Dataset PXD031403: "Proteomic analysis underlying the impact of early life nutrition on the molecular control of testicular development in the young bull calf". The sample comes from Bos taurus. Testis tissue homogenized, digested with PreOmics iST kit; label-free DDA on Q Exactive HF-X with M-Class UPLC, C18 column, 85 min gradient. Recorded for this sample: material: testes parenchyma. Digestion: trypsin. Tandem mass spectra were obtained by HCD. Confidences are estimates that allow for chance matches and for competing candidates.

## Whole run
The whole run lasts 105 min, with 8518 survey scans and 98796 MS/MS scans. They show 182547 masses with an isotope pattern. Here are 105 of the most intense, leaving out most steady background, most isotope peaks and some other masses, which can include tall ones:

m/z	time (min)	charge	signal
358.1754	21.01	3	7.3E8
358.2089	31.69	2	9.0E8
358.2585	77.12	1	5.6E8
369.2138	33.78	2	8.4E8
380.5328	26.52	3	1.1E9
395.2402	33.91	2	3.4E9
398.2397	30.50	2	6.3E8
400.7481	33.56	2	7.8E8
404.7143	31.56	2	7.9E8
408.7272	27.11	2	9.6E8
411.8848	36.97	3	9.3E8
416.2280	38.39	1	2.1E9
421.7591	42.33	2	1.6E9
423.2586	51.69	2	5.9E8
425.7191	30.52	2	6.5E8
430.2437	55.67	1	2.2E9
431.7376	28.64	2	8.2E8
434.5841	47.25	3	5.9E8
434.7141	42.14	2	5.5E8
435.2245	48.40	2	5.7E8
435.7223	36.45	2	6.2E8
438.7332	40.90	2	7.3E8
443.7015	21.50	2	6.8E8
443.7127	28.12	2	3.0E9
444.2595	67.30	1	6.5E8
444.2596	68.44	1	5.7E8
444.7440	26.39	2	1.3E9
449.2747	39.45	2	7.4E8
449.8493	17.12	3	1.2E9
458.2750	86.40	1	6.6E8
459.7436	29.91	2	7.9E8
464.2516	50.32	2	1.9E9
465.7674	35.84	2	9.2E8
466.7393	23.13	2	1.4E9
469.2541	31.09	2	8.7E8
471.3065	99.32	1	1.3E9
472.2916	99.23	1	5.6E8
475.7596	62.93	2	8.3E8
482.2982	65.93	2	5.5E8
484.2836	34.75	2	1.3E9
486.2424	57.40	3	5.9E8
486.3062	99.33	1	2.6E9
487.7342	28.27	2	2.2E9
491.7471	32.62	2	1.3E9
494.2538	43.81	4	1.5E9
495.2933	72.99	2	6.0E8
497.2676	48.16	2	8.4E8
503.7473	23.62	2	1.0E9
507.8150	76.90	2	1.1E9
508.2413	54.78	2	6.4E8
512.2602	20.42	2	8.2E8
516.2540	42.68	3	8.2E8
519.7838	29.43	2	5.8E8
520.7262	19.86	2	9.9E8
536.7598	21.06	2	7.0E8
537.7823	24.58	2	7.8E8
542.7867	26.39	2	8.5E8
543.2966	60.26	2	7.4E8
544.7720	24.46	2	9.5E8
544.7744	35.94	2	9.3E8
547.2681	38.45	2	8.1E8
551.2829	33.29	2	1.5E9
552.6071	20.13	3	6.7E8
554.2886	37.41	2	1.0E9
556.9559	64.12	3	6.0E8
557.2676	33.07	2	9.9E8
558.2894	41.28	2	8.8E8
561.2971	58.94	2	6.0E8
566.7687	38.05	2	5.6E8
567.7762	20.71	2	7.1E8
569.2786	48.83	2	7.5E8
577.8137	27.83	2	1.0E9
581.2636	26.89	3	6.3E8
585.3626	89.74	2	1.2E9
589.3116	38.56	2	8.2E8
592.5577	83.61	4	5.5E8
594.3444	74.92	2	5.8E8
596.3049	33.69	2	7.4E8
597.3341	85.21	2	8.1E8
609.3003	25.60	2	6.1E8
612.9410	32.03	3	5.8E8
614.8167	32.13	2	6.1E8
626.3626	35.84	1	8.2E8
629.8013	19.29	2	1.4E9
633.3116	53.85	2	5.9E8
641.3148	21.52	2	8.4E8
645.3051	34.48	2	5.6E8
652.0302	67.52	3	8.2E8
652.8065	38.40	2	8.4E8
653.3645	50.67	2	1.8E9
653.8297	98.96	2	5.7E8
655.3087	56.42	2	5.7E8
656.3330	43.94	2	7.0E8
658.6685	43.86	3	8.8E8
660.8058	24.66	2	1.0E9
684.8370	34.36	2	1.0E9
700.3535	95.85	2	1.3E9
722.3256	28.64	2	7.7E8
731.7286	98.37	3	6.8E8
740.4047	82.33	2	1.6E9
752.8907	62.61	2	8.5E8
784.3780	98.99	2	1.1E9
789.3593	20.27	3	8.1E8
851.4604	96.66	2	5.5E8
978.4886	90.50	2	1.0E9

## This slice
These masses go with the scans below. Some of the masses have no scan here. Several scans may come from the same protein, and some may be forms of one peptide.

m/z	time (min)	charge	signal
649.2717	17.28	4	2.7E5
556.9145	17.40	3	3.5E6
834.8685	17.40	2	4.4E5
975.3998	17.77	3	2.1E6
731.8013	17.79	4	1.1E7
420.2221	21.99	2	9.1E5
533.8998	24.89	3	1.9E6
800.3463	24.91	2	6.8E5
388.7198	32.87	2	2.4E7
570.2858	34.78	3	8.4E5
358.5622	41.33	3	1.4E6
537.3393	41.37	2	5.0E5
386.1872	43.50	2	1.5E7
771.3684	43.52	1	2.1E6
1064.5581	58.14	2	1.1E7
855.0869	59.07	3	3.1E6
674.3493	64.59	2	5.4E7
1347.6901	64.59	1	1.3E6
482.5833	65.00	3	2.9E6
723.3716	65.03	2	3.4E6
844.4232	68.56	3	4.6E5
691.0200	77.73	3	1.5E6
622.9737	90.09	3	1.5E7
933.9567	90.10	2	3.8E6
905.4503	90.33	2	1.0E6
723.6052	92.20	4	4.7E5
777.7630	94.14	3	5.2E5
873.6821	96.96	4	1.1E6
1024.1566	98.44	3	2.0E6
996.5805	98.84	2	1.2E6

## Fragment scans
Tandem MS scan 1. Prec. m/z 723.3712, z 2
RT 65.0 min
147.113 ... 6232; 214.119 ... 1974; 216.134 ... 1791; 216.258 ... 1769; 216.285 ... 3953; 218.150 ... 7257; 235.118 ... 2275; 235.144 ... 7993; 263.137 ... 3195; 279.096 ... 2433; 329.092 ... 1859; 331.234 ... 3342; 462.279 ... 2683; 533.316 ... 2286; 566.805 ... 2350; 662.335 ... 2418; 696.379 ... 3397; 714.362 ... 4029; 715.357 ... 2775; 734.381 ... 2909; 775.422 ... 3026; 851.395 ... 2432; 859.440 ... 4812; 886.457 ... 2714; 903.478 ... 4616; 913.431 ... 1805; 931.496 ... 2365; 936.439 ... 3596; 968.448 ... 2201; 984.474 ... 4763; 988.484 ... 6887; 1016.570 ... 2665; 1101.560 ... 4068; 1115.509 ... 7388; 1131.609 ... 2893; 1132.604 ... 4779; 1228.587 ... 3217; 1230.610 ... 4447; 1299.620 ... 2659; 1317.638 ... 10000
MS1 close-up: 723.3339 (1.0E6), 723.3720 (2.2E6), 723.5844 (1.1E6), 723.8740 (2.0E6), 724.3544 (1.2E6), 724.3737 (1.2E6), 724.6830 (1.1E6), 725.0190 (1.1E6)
Top hit: KSEIEYYAMLAK (prob. 0.99)
From: Large ribosomal subunit protein eL30 (RPL30, Q3T0D5)
Assigned peaks:
y1 147.113
b2 216.134
y2 218.150
y3 331.234
y4 462.279
y5 533.316
y6 696.379
p-H2O^2+ 714.362
y7 859.440
b7 913.431
b8 984.474
y8 988.484
y9 1101.560
b9 1115.509
b10 1228.587
y10 1230.610
b11 1299.620
y11 1317.638
Apparently also in the isolation window: VNDTIQIDLETGK, 2+, precursor 723.38. Ions: b2 214.119, y6 662.335, y7 775.422, y8 903.478, y9 1016.570

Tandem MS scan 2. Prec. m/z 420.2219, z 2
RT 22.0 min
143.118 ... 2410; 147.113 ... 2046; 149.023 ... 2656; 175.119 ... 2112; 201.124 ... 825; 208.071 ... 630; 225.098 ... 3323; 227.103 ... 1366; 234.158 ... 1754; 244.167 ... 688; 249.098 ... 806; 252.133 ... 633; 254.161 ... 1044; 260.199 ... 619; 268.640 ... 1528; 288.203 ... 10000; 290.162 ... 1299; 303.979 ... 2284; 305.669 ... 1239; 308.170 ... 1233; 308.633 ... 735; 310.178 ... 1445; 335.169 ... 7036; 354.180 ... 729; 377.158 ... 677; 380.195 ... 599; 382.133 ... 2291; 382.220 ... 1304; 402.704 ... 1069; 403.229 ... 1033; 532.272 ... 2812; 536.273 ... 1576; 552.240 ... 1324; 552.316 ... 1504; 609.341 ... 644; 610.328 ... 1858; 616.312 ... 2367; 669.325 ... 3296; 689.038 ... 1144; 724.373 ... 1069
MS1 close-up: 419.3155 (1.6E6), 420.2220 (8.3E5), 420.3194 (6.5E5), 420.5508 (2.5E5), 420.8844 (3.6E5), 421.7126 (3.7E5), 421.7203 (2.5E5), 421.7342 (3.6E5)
Top hit: GLHEDLR (prob. 0.99)
From: Vesicle transport through interaction with t-SNAREs homolog 1B (VTI1B, Q2KIU0)
Assigned peaks:
a2 143.118
y1 175.119
y2 288.203
b3-H2O 290.162
b3 308.170
y5^2+ 335.169
internal LHE 380.195
internal HED 382.133
y3 403.229
y4 532.272
b5 552.240
y5 669.325

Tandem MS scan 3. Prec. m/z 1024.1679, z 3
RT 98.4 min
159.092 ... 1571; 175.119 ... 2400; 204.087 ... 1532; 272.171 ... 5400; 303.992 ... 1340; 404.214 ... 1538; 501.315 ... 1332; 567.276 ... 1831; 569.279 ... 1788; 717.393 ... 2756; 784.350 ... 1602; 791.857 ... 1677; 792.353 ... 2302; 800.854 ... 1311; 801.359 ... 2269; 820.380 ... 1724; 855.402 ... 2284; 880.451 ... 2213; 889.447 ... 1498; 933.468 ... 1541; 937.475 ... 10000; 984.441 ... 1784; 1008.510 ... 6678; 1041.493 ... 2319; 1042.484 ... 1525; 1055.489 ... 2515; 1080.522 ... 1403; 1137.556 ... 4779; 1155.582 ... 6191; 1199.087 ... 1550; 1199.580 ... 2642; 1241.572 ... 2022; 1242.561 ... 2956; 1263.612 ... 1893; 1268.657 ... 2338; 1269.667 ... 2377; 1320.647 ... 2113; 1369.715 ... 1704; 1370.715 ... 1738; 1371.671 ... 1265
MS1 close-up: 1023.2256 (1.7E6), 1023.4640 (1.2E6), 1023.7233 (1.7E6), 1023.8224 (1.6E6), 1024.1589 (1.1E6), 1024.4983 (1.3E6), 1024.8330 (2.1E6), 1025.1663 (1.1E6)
Top hit: SSSGLLEWESKSDALETLGFLNHYQMK (prob. 0.90)
From: Heterogeneous nuclear ribonucleoprotein L (HNRNPL, A0AAA9T365)
Assigned peaks:
imm(W) 159.092
y4 569.279
y6 820.380
y7 933.468
y8 1080.522
y9 1137.556
y20^2+ 1199.087
y20^2+ 13C 1199.580
y21^2+ 1263.612

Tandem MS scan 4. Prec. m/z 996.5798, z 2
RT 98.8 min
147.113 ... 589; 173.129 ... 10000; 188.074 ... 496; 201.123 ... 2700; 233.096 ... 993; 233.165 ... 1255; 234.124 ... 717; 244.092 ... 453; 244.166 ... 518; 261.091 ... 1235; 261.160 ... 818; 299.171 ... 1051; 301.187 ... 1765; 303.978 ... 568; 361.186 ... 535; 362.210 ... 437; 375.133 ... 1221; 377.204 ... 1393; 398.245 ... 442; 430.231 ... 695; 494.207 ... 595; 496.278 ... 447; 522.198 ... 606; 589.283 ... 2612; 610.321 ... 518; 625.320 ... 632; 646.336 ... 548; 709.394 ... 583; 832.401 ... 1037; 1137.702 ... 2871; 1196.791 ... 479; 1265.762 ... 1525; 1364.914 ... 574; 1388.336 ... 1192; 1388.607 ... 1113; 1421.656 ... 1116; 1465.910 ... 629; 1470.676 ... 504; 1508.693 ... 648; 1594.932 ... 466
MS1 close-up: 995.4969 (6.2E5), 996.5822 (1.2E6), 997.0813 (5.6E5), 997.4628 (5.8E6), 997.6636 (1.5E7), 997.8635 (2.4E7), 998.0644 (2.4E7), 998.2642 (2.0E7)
Top hit: AVQVETVQPLVLENLALR (prob. 0.60)
From: Ran guanine nucleotide release factor (RANGRF, F1MW14), if the peptide is right
Assigned peaks:
b3 299.171
b4 398.245
b6-H2O 610.321
b7-H2O 709.394
y10 1137.702
y11 1265.762
y14 1594.932

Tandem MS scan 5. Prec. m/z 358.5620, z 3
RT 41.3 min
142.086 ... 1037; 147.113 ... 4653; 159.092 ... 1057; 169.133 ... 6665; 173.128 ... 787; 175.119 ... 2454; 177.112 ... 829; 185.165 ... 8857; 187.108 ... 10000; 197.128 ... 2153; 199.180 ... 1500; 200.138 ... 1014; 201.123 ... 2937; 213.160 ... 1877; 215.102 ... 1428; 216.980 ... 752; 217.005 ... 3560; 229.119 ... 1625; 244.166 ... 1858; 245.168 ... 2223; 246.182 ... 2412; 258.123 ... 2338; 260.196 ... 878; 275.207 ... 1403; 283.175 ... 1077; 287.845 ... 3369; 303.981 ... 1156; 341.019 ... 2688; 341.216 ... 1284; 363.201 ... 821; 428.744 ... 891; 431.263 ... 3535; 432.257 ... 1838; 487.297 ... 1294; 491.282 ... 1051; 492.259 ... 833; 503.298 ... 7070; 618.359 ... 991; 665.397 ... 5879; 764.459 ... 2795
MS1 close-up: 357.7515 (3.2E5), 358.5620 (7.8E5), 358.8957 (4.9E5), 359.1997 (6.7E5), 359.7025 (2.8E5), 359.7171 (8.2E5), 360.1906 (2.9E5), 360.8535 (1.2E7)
Top hit: LVPVGYGIKK (prob. 0.99)
From: Elongation factor 1-beta (EEF1B, Q5E983)
Assigned peaks:
y1 147.113
a2 185.165
b2 213.160
y2 275.207
y8^3+ 287.845
y8^2+ 431.263
y6 665.397
y7 764.459

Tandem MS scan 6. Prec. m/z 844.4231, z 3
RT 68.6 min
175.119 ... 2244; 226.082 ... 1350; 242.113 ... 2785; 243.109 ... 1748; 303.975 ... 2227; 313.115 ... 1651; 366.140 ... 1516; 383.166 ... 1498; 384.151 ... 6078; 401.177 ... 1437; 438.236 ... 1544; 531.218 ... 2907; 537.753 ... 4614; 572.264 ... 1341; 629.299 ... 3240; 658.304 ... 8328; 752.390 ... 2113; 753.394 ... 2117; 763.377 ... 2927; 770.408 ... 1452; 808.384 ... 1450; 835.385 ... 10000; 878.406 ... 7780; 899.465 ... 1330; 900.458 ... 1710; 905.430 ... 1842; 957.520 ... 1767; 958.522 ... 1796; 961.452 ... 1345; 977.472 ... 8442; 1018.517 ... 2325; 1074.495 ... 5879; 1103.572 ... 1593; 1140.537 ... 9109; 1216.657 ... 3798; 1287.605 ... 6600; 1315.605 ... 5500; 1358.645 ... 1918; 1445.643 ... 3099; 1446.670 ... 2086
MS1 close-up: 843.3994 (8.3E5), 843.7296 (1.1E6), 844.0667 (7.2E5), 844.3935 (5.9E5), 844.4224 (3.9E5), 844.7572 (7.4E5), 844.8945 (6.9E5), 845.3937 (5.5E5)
Top hit: VVPLP(+15.99)GPP(+15.99)GAEGLPGSP(+15.99)GFQGPQGDR (prob. 0.30)
From: Collagen alpha-1(IV) chain (COL4A1, Q7SIB2), if the peptide is right
Assigned peaks:
y1 175.119
internal P(+15.99)GA 242.113
y10^2+ 537.753
y11-H2O^2+ 572.264
y6 629.299
y13^2+ 658.304
y9 961.452
y10 1074.495
b12 1103.572
b13 1216.657
y13 1315.605

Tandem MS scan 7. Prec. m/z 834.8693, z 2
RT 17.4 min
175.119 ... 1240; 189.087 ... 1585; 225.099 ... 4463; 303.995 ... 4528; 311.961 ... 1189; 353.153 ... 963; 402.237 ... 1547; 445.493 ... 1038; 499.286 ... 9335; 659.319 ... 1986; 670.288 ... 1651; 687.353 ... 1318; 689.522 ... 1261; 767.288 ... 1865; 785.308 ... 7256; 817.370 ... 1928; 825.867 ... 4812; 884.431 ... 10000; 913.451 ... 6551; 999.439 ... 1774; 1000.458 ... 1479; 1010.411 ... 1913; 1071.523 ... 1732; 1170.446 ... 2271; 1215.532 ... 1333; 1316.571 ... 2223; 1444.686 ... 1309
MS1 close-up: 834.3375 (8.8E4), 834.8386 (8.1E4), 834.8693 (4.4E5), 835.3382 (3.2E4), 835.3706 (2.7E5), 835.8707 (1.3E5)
Top hit: HSQTTDDPQC(+57.02)PPGTK (prob. 0.99)
From: Collagen alpha-1(IV) chain (COL4A1, Q7SIB2)
Assigned peaks:
b2 225.099
b3 353.153
y4 402.237
y5 499.286
y6 659.319
b6 670.288
b7-H2O 767.288
b7 785.308
p-H2O^2+ 825.867
y8 884.431
y9 999.439
b9 1010.411
b10 1170.446
y11 1215.532
y12 1316.571

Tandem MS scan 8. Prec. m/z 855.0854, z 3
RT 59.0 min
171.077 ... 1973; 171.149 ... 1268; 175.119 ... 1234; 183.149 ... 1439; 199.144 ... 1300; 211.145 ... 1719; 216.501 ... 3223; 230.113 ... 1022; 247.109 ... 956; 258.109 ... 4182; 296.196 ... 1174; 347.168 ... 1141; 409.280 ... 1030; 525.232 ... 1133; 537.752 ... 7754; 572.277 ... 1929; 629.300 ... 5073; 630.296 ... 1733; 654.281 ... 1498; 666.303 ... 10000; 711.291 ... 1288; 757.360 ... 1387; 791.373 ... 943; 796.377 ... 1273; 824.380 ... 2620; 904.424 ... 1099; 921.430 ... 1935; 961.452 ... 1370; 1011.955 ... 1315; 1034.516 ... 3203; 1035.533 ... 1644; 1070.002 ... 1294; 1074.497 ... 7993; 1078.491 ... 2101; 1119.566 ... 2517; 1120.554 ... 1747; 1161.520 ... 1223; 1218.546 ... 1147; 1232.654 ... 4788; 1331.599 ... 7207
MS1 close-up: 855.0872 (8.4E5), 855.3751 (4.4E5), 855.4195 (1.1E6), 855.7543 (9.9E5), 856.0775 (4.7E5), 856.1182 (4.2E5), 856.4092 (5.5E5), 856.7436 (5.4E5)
Top hit: VVPLP(+15.99)GP(+15.99)P(+15.99)GAEGLP(+15.99)GSP(+15.99)GFQGPQGDR (prob. 0.65)
From: Collagen alpha-1(IV) chain (COL4A1, Q7SIB2), if the peptide is right
Assigned peaks:
internal P(+15.99)G 171.077
a2 171.149
y1 175.119
internal PL-CO 183.149
b2 199.144
internal PL 211.145
internal GAE 258.109
b3 296.196
y3 347.168
b4 409.280
internal P(+15.99)GP(+15.99)P(+15.99)GA 525.232
y10^2+ 537.752
y5 572.277
y6 629.300
y13^2+ 666.303
y7 757.360
y8 904.424
y9 961.452
y10 1074.497
b12 1119.566
y11 1161.520
y12 1218.546
b13 1232.654
y13 1331.599

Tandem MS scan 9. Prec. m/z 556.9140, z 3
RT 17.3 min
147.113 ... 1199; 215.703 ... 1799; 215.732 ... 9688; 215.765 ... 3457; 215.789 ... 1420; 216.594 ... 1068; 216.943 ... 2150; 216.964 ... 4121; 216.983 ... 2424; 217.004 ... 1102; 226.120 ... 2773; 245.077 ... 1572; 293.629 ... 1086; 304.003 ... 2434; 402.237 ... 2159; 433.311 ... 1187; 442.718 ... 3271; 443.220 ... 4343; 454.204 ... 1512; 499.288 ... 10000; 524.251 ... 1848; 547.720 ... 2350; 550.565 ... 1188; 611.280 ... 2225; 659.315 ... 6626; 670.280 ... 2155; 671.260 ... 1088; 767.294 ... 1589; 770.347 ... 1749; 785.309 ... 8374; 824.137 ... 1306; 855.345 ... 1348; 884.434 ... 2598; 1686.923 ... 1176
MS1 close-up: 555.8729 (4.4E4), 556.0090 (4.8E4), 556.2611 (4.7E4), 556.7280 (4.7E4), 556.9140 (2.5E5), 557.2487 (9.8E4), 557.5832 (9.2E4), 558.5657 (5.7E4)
The same neutral mass as scan 7, at another charge and at about the same time. The peaks in common include that scan's b6, b7, y4, y5, y6 and y8.
Top hit: HSQTTDDPQC(+57.02)PPGTK (prob. 0.99)
From: Collagen alpha-1(IV) chain (COL4A1, Q7SIB2)
Assigned peaks:
y1 147.113
internal PQ 226.120
y4 402.237
y8^2+ 442.718
b4 454.204
y5 499.288
y6 659.315
b6 670.280
b7-H2O 767.294
y7-NH3 770.347
b7 785.309
y8 884.434

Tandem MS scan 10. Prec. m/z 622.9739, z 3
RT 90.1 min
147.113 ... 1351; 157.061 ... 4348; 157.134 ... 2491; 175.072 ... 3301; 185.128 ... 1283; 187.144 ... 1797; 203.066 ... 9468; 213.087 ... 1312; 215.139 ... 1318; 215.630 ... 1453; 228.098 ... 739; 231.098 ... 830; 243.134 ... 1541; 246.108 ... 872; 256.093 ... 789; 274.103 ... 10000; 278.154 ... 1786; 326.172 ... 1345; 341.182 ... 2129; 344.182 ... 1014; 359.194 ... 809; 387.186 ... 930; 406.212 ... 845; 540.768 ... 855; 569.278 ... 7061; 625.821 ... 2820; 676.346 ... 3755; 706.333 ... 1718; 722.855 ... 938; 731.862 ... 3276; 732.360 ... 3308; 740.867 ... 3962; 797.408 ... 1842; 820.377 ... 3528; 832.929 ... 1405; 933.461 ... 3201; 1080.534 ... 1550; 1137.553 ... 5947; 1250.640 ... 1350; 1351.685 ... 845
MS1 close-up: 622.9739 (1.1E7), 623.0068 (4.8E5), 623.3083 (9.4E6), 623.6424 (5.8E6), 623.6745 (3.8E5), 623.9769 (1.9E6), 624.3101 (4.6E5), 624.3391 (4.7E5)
Relative to scan 3, the neutral mass is about 1203.58 Da lighter. Recurring here: that scan's y4, y6, y7, y8 and y9.
Top hit: SDALETLGFLNHYQMK (prob. 0.99)
From: Heterogeneous nuclear ribonucleoprotein L (HNRNPL, A0AAA9T365)
Assigned peaks:
y1 147.113
internal AL-CO 157.134
a2 175.072
internal AL 185.128
internal TL-CO 187.144
b2 203.066
internal ET-H2O 213.087
internal TL 215.139
internal ET 231.098
internal LE 243.134
a3 246.108
b3-H2O 256.093
b3 274.103
y2 278.154
internal LET-H2O 326.172
internal LET 344.182
a4 359.194
b4 387.186
y3 406.212
y8^2+ 540.768
y4 569.278
y10^2+ 625.821
y11^2+ 676.346
y5 706.333
y12-H2O^2+ 731.862
y12-NH3^2+ 732.360
y12^2+ 740.867
y13^2+ 797.408
y6 820.377
y14^2+ 832.929
y7 933.461
y8 1080.534
y9 1137.553
y10 1250.640
y11 1351.685

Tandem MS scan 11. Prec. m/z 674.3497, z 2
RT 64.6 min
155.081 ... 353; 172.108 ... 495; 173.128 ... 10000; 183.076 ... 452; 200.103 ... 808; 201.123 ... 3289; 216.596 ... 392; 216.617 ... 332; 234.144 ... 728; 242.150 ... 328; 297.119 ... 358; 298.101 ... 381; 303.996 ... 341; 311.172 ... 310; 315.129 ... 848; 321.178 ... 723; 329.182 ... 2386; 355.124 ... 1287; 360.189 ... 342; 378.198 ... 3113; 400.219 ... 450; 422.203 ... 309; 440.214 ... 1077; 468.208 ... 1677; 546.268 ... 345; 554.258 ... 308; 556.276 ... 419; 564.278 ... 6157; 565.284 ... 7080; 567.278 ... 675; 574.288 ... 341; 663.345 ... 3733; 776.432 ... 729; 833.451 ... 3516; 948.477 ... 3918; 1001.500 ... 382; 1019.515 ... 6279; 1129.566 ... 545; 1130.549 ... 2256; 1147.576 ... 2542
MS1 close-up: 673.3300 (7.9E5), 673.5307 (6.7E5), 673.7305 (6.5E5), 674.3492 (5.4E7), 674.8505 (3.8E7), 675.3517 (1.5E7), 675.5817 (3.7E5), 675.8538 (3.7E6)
Top hit: SIQADGLVWGSSK (prob. 0.99)
From: Elongation factor 1-beta (EEF1B, Q5E983)
Assigned peaks:
internal QA-CO 172.108
a2 173.128
internal QA 200.103
b2 201.123
y2 234.144
internal IQ 242.150
b3-H2O 311.172
internal QAD 315.129
y3 321.178
b3 329.182
y4-H2O 360.189
y4 378.198
b4 400.219
y5-H2O 546.268
b6-H2O 554.258
y5 564.278
y11-H2O^2+ 565.284
y11^2+ 574.288
y6 663.345
y7 776.432
y8 833.451
y9 948.477
y10-H2O 1001.500
y10 1019.515
y11-H2O 1129.566
y11-NH3 1130.549
y11 1147.576

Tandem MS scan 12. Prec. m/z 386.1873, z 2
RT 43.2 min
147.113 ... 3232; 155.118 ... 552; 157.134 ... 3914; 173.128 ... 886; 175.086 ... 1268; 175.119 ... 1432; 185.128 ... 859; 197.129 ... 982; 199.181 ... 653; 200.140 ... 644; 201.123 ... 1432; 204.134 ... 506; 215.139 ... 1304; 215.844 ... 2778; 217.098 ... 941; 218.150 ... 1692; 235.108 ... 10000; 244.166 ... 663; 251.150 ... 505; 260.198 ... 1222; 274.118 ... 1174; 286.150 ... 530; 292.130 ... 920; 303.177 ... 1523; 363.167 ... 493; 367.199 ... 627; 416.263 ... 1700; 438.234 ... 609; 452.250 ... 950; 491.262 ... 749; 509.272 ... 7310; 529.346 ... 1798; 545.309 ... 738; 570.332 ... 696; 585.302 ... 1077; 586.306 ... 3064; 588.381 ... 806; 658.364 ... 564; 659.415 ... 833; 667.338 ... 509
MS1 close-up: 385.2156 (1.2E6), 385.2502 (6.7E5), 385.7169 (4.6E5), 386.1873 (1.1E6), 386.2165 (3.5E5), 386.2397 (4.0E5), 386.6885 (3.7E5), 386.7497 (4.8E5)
Top hit: DFGSFAK (prob. 0.98)
From: Superoxide dismutase [Mn], mitochondrial (SOD2, P41976)
Assigned peaks:
y1 147.113
y2-H2O 200.140
y2-NH3 201.123
y2 218.150
a2 235.108
a3 292.130
internal GSFA 363.167
y4 452.250
y5-H2O 491.262
y5 509.272

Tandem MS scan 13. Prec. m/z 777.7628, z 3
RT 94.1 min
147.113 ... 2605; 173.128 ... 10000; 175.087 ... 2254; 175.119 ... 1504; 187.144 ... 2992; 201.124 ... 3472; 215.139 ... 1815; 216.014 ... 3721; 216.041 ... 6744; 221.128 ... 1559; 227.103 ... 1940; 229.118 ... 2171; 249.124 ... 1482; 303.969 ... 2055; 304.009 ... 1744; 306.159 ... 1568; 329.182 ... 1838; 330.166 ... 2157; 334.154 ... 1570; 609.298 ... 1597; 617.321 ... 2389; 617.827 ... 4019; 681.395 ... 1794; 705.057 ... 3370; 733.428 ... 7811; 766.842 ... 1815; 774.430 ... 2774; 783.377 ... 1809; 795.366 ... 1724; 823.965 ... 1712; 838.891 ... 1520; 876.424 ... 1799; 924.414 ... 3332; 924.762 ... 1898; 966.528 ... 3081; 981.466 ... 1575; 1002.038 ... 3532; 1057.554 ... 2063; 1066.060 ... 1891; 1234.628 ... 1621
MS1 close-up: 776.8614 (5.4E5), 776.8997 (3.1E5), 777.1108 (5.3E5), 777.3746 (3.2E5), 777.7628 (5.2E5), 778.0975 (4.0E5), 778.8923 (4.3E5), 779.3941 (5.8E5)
Top hit: SIQADGLVWGSSK(+57.02)LVPVGYGIK (prob. 0.35)
From: Elongation factor 1-beta (EEF1B, Q5E983), if the peptide is right
Assigned peaks:
y1 147.113
a2 173.128
b2 201.124
b3 329.182
y13^2+ 681.395
y7 733.428
y14^2+ 774.430
y15^2+ 823.965
y18^2+ 966.528
y19^2+ 1002.038
y20-NH3^2+ 1057.554
y20^2+ 1066.060

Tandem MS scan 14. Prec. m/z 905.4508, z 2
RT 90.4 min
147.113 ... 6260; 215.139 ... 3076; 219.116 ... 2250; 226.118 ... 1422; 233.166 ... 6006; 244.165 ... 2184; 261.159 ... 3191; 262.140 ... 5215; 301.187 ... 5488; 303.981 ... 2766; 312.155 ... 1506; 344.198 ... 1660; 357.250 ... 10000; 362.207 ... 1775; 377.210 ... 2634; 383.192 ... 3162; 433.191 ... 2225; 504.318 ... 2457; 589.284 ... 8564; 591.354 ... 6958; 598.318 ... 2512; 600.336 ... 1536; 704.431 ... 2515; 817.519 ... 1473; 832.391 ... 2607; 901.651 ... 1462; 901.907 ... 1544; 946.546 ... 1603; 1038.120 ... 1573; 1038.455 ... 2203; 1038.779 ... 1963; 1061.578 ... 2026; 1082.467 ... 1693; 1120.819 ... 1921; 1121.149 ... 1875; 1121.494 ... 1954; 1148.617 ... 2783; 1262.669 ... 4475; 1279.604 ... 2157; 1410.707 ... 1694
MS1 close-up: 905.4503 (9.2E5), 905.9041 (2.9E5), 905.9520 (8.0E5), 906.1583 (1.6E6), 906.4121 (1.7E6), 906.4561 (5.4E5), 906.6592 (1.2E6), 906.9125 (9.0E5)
Top hit: ELSAM(+15.99)NSDELISFPLK (prob. 0.99)
From: MORC family CW-type zinc finger 2 (MORC2, A0AAA9TRT3)
Assigned peaks:
y1 147.113
a2 215.139
b3-H2O 312.155
y3 357.250
b4-H2O 383.192
y4 504.318
y5 591.354
y6 704.431
y7 817.519
y8 946.546
y9 1061.578
y10 1148.617
y11 1262.669

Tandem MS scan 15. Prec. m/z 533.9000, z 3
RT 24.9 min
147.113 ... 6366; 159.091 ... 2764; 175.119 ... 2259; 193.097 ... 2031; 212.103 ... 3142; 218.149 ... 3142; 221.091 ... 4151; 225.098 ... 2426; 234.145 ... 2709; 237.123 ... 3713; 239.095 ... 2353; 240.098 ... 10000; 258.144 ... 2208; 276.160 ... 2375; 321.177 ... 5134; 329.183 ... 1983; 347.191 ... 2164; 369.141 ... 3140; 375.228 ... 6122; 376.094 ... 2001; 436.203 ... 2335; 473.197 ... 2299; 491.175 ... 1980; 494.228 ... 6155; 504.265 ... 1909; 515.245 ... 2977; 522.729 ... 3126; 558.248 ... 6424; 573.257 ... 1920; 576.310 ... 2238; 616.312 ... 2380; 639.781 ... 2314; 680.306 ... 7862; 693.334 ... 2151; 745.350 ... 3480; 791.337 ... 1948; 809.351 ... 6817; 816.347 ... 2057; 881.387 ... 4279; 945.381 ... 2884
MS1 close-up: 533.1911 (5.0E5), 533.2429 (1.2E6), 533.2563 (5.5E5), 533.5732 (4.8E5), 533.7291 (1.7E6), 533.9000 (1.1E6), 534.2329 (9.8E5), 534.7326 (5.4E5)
Top hit: YGTYAVENEHM(+15.99)NR (prob. 0.99)
From: Vesicle transport through interaction with t-SNAREs homolog 1B (VTI1B, Q2KIU0)
Assigned peaks:
y1 175.119
a2 193.097
b2 221.091
y3 436.203
y7^2+ 473.197
y8^2+ 522.729
y9^2+ 558.248
y4 573.257
y10^2+ 639.781
y6 816.347
y7-CH4SO 881.387
y7 945.381
Apparently also in the isolation window: EQEWM(+15.99)EAK, 2+, precursor 533.73. Ions: y1 147.113, y2 218.149, y3 347.191, y4 494.228, y5 680.306, y6 809.351

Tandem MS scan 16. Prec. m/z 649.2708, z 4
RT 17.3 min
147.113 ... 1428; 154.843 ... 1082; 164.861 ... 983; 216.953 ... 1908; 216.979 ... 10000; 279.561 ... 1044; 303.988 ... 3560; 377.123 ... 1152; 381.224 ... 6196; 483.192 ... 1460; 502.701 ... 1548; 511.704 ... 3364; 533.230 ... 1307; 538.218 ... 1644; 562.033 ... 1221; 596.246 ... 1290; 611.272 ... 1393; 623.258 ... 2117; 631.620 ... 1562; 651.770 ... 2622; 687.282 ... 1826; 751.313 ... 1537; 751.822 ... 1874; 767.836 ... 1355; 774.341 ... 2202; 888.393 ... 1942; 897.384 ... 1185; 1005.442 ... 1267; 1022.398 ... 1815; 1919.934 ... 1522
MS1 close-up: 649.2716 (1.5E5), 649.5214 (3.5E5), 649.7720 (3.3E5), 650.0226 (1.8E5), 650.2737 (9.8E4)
Top hit: AGDQHGGGGGGGGGAGAAGGGGGENYDDPHK (prob. 0.90)
From: Heterogeneous nuclear ribonucleoprotein L (HNRNPL, A0AAA9T365)
Assigned peaks:
y1 147.113
y3 381.224
b13^2+ 483.192
b14-H2O^2+ 502.701
b14^2+ 511.704
b15-H2O^2+ 538.218
y5 611.272
b7 623.258
y13^2+ 651.770
y14^2+ 687.282
y16^2+ 751.313
b22-H2O^2+ 751.822
y6 774.341
y7 888.393
b14 1022.398

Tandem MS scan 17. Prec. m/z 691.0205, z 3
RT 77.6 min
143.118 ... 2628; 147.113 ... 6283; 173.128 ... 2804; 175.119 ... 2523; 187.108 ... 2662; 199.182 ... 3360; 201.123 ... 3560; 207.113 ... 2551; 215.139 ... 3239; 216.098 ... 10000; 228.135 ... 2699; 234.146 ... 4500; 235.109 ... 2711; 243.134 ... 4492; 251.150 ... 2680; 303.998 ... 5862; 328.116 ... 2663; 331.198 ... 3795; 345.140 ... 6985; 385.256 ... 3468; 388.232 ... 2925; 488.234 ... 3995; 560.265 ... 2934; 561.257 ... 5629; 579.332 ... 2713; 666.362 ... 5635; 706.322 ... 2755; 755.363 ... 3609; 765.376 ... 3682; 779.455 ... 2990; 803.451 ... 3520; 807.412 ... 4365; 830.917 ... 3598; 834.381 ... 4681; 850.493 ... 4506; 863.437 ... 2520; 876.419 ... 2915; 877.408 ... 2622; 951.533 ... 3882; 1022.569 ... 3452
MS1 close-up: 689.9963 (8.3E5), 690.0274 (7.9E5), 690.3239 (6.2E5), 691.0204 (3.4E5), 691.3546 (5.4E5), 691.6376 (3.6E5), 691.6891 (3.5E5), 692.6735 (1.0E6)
Top hit: SQELLEEGYATALSGHPLR (prob. 0.99)
From: Stabilin 1 (STAB1, A0AAA9S6P2)
Assigned peaks:
y1 175.119
b2 216.098
b3-NH3 328.116
b3 345.140
y3 385.256
y5 579.332
y6 666.362
y7 779.455
y15^2+ 807.412
y8 850.493
y9 951.533
y10 1022.569

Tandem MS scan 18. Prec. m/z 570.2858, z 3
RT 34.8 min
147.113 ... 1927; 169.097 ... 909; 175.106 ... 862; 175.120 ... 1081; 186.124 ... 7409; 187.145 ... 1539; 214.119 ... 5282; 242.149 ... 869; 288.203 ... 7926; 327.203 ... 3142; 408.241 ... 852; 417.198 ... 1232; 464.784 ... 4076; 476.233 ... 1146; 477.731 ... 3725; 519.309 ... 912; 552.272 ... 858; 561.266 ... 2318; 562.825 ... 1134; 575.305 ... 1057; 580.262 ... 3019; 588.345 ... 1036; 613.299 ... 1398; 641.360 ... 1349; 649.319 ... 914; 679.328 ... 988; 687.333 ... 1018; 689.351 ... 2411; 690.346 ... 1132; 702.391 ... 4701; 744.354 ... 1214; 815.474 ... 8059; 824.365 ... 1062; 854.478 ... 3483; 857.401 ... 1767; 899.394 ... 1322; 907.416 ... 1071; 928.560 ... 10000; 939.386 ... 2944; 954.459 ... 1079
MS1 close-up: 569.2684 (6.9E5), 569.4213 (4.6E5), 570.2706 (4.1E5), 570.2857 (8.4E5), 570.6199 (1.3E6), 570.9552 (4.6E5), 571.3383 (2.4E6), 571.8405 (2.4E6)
Top hit: HHAAYVNNLNVAEEK (prob. 0.90)
From: Superoxide dismutase [Mn], mitochondrial (SOD2, P41976)
Assigned peaks:
y1 147.113
b4 417.198
y4 476.233
y5 575.305
b5 580.262
b6 679.328
y6 689.351
b8 907.416

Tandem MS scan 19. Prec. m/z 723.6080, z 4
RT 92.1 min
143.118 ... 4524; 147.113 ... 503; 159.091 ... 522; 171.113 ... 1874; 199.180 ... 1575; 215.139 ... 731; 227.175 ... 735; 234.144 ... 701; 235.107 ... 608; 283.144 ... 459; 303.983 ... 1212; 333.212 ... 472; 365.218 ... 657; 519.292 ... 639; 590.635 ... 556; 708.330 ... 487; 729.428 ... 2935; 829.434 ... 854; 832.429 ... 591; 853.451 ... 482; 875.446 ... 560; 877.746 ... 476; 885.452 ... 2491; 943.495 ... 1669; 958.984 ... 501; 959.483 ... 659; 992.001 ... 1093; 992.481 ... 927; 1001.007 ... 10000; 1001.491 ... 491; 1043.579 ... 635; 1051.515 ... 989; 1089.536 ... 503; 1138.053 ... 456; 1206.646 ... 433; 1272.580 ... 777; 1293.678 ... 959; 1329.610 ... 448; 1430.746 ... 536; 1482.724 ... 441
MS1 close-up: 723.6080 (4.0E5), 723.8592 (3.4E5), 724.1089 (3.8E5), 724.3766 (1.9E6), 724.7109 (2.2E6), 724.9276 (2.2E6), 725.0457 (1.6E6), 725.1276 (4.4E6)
Top hit: LLEDFGDGGAFPEIHVAQYPLDM(+15.99)GRK (prob. 0.90)
From: SNW domain-containing protein 1 (SNW1, Q1JQE0)
Assigned peaks:
y1 147.113
a2 199.180
b2 227.175
y15^3+ 590.635
y7 832.429
y15-CH4SO^2+ 853.451
y15^2+ 885.452
y16^2+ 958.984
y16^2+ 13C 959.483
y19^2+ 1051.515
y11 1293.678
Apparently also in the isolation window: AVDDLNLHSYSNLPIWVSK, 3+, precursor 724.38. Ions: b2 171.113, y2 234.144, y3 333.212, y4 519.292, y6 729.428, y9 1043.579, y10 1206.646, b12 1329.610, y12 1430.746

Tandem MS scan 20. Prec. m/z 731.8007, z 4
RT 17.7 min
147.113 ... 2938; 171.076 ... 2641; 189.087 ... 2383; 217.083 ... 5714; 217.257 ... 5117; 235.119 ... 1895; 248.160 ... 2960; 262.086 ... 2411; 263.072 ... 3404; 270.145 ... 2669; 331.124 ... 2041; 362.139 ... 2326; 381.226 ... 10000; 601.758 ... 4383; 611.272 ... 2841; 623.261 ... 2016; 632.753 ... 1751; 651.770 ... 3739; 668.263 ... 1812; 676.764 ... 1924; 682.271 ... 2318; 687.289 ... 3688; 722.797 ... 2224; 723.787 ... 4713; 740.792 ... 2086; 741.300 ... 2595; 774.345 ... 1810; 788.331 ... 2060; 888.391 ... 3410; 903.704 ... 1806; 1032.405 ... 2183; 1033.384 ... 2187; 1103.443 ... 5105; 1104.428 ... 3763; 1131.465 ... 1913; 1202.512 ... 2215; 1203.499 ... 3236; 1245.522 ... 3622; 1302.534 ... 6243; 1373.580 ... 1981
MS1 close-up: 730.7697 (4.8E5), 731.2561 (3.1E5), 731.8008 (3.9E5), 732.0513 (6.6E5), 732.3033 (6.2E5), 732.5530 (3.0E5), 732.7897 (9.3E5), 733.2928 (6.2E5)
Against scan 16, the neutral mass is about 330.12 Da heavier. Shared peaks include scan 16's y1, y3, y5, y6, y7, y13^2+ and y14^2+. Shifted by that mass, divided by the ion's charge: that scan's b14^2+ to 676.764 (b17^2+ here).
Top hit: TDNAGDQHGGGGGGGGGAGAAGGGGGENYDDPHK (prob. 0.90)
From: Heterogeneous nuclear ribonucleoprotein L (HNRNPL, A0AAA9T365)
Assigned peaks:
y1 147.113
a2 189.087
b2 217.083
internal PH 235.119
b3 331.124
y3 381.226
y5 611.272
y12^2+ 623.261
y13^2+ 651.770
b17-NH3^2+ 668.263
b17^2+ 676.764
y14^2+ 687.289
y15^2+ 722.797
b19^2+ 740.792
b19^2+ 13C 741.300
y6 774.345
y7 888.391
y27-NH3^2+ 1103.443
y10 1131.465
y12 1245.522
y13 1302.534
y14 1373.580

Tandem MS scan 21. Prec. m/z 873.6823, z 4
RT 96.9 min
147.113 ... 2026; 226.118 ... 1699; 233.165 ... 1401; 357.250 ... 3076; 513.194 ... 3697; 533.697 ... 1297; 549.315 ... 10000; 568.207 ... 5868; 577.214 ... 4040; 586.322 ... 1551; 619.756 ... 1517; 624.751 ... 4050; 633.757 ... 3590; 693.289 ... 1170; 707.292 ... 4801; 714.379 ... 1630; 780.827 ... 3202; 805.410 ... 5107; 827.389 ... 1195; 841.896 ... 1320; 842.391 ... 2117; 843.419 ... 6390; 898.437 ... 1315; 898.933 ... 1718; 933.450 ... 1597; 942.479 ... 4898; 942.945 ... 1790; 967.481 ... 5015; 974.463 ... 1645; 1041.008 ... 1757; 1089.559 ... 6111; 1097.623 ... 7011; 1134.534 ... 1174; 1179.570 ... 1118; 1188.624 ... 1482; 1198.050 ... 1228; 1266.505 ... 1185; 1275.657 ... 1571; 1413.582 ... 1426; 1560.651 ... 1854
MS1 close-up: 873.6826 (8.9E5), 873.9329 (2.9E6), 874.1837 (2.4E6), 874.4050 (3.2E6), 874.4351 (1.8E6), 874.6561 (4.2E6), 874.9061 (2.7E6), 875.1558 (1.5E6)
Top hit: FNGGGHINHSIFWTNLSPN(+0.98)GGGEPQGELLEAIK (prob. 0.55)
From: Superoxide dismutase [Mn], mitochondrial (SOD2, P41976), if the peptide is right
Assigned peaks:
y1 147.113
internal PN(+0.98)GGGE 513.194
y10^2+ 549.315
y16^2+ 805.410
b15^2+ 841.896
b15^2+ 13C 842.391
b16^2+ 898.437
b16^2+ 13C 898.933
y10 1097.623
b23^2+ 1198.050

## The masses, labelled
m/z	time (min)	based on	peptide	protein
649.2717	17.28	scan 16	AGDQHGGGGGGGGGAGAAGGGGGENYDDPHK	HNRNPL
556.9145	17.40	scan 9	HSQTTDDPQC(+57.02)PPGTK	COL4A1
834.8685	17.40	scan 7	HSQTTDDPQC(+57.02)PPGTK	COL4A1
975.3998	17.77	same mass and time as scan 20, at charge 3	TDNAGDQHGGGGGGGGGAGAAGGGGGENYDDPHK	HNRNPL
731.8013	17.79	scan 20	TDNAGDQHGGGGGGGGGAGAAGGGGGENYDDPHK	HNRNPL
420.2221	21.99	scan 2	GLHEDLR	VTI1B
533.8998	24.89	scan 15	YGTYAVENEHM(+15.99)NR	VTI1B
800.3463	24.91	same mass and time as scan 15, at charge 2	YGTYAVENEHM(+15.99)NR	VTI1B
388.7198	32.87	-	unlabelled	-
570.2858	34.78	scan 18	HHAAYVNNLNVAEEK	SOD2
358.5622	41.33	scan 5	LVPVGYGIKK	EEF1B
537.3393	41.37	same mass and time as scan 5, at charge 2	LVPVGYGIKK	EEF1B
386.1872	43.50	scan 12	DFGSFAK	SOD2
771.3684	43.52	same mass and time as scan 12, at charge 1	DFGSFAK	SOD2
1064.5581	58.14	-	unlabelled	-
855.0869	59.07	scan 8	VVPLP(+15.99)GP(+15.99)P(+15.99)GAEGLP(+15.99)GSP(+15.99)GFQGPQGDR (uncertain)	COL4A1, if the peptide is right
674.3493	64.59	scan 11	SIQADGLVWGSSK	EEF1B
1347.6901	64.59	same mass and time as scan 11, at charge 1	SIQADGLVWGSSK	EEF1B
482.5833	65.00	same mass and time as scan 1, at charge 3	KSEIEYYAMLAK	RPL30
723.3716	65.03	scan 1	KSEIEYYAMLAK	RPL30
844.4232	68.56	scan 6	VVPLP(+15.99)GPP(+15.99)GAEGLPGSP(+15.99)GFQGPQGDR (only a guess)	COL4A1, if the peptide is right
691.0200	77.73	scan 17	SQELLEEGYATALSGHPLR	STAB1
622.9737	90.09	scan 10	SDALETLGFLNHYQMK	HNRNPL
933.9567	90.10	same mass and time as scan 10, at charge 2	SDALETLGFLNHYQMK	HNRNPL
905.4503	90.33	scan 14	ELSAM(+15.99)NSDELISFPLK	MORC2
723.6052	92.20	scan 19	LLEDFGDGGAFPEIHVAQYPLDM(+15.99)GRK	SNW1
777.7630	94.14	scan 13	SIQADGLVWGSSK(+57.02)LVPVGYGIK (only a guess)	EEF1B, if the peptide is right
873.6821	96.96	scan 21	FNGGGHINHSIFWTNLSPN(+0.98)GGGEPQGELLEAIK (uncertain)	SOD2, if the peptide is right
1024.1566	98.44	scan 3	SSSGLLEWESKSDALETLGFLNHYQMK	HNRNPL
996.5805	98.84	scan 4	AVQVETVQPLVLENLALR (uncertain)	RANGRF, if the peptide is right

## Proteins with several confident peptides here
- Scans 2 and 15: 2 peptides of Vesicle transport through interaction with t-SNAREs homolog 1B (VTI1B, Q2KIU0). These scans cover residues 20-26 and 112-124 of its 232 residues.
- Scans 3, 10, 16 and 20: 4 peptides of Heterogeneous nuclear ribonucleoprotein L (HNRNPL, A0AAA9T365). These scans cover residues 63-96 and 578-604 of its 625 residues.
- Scans 5 and 11: 2 peptides of Elongation factor 1-beta (EEF1B, Q5E983). These scans cover residues 164-186 of its 225 residues. Scan 13 may belong here too.
- Scans 12 and 18: 2 peptides of Superoxide dismutase [Mn], mitochondrial (SOD2, P41976). These scans cover residues 54-68 and 124-130 of its 222 residues. Scan 21 may belong here too.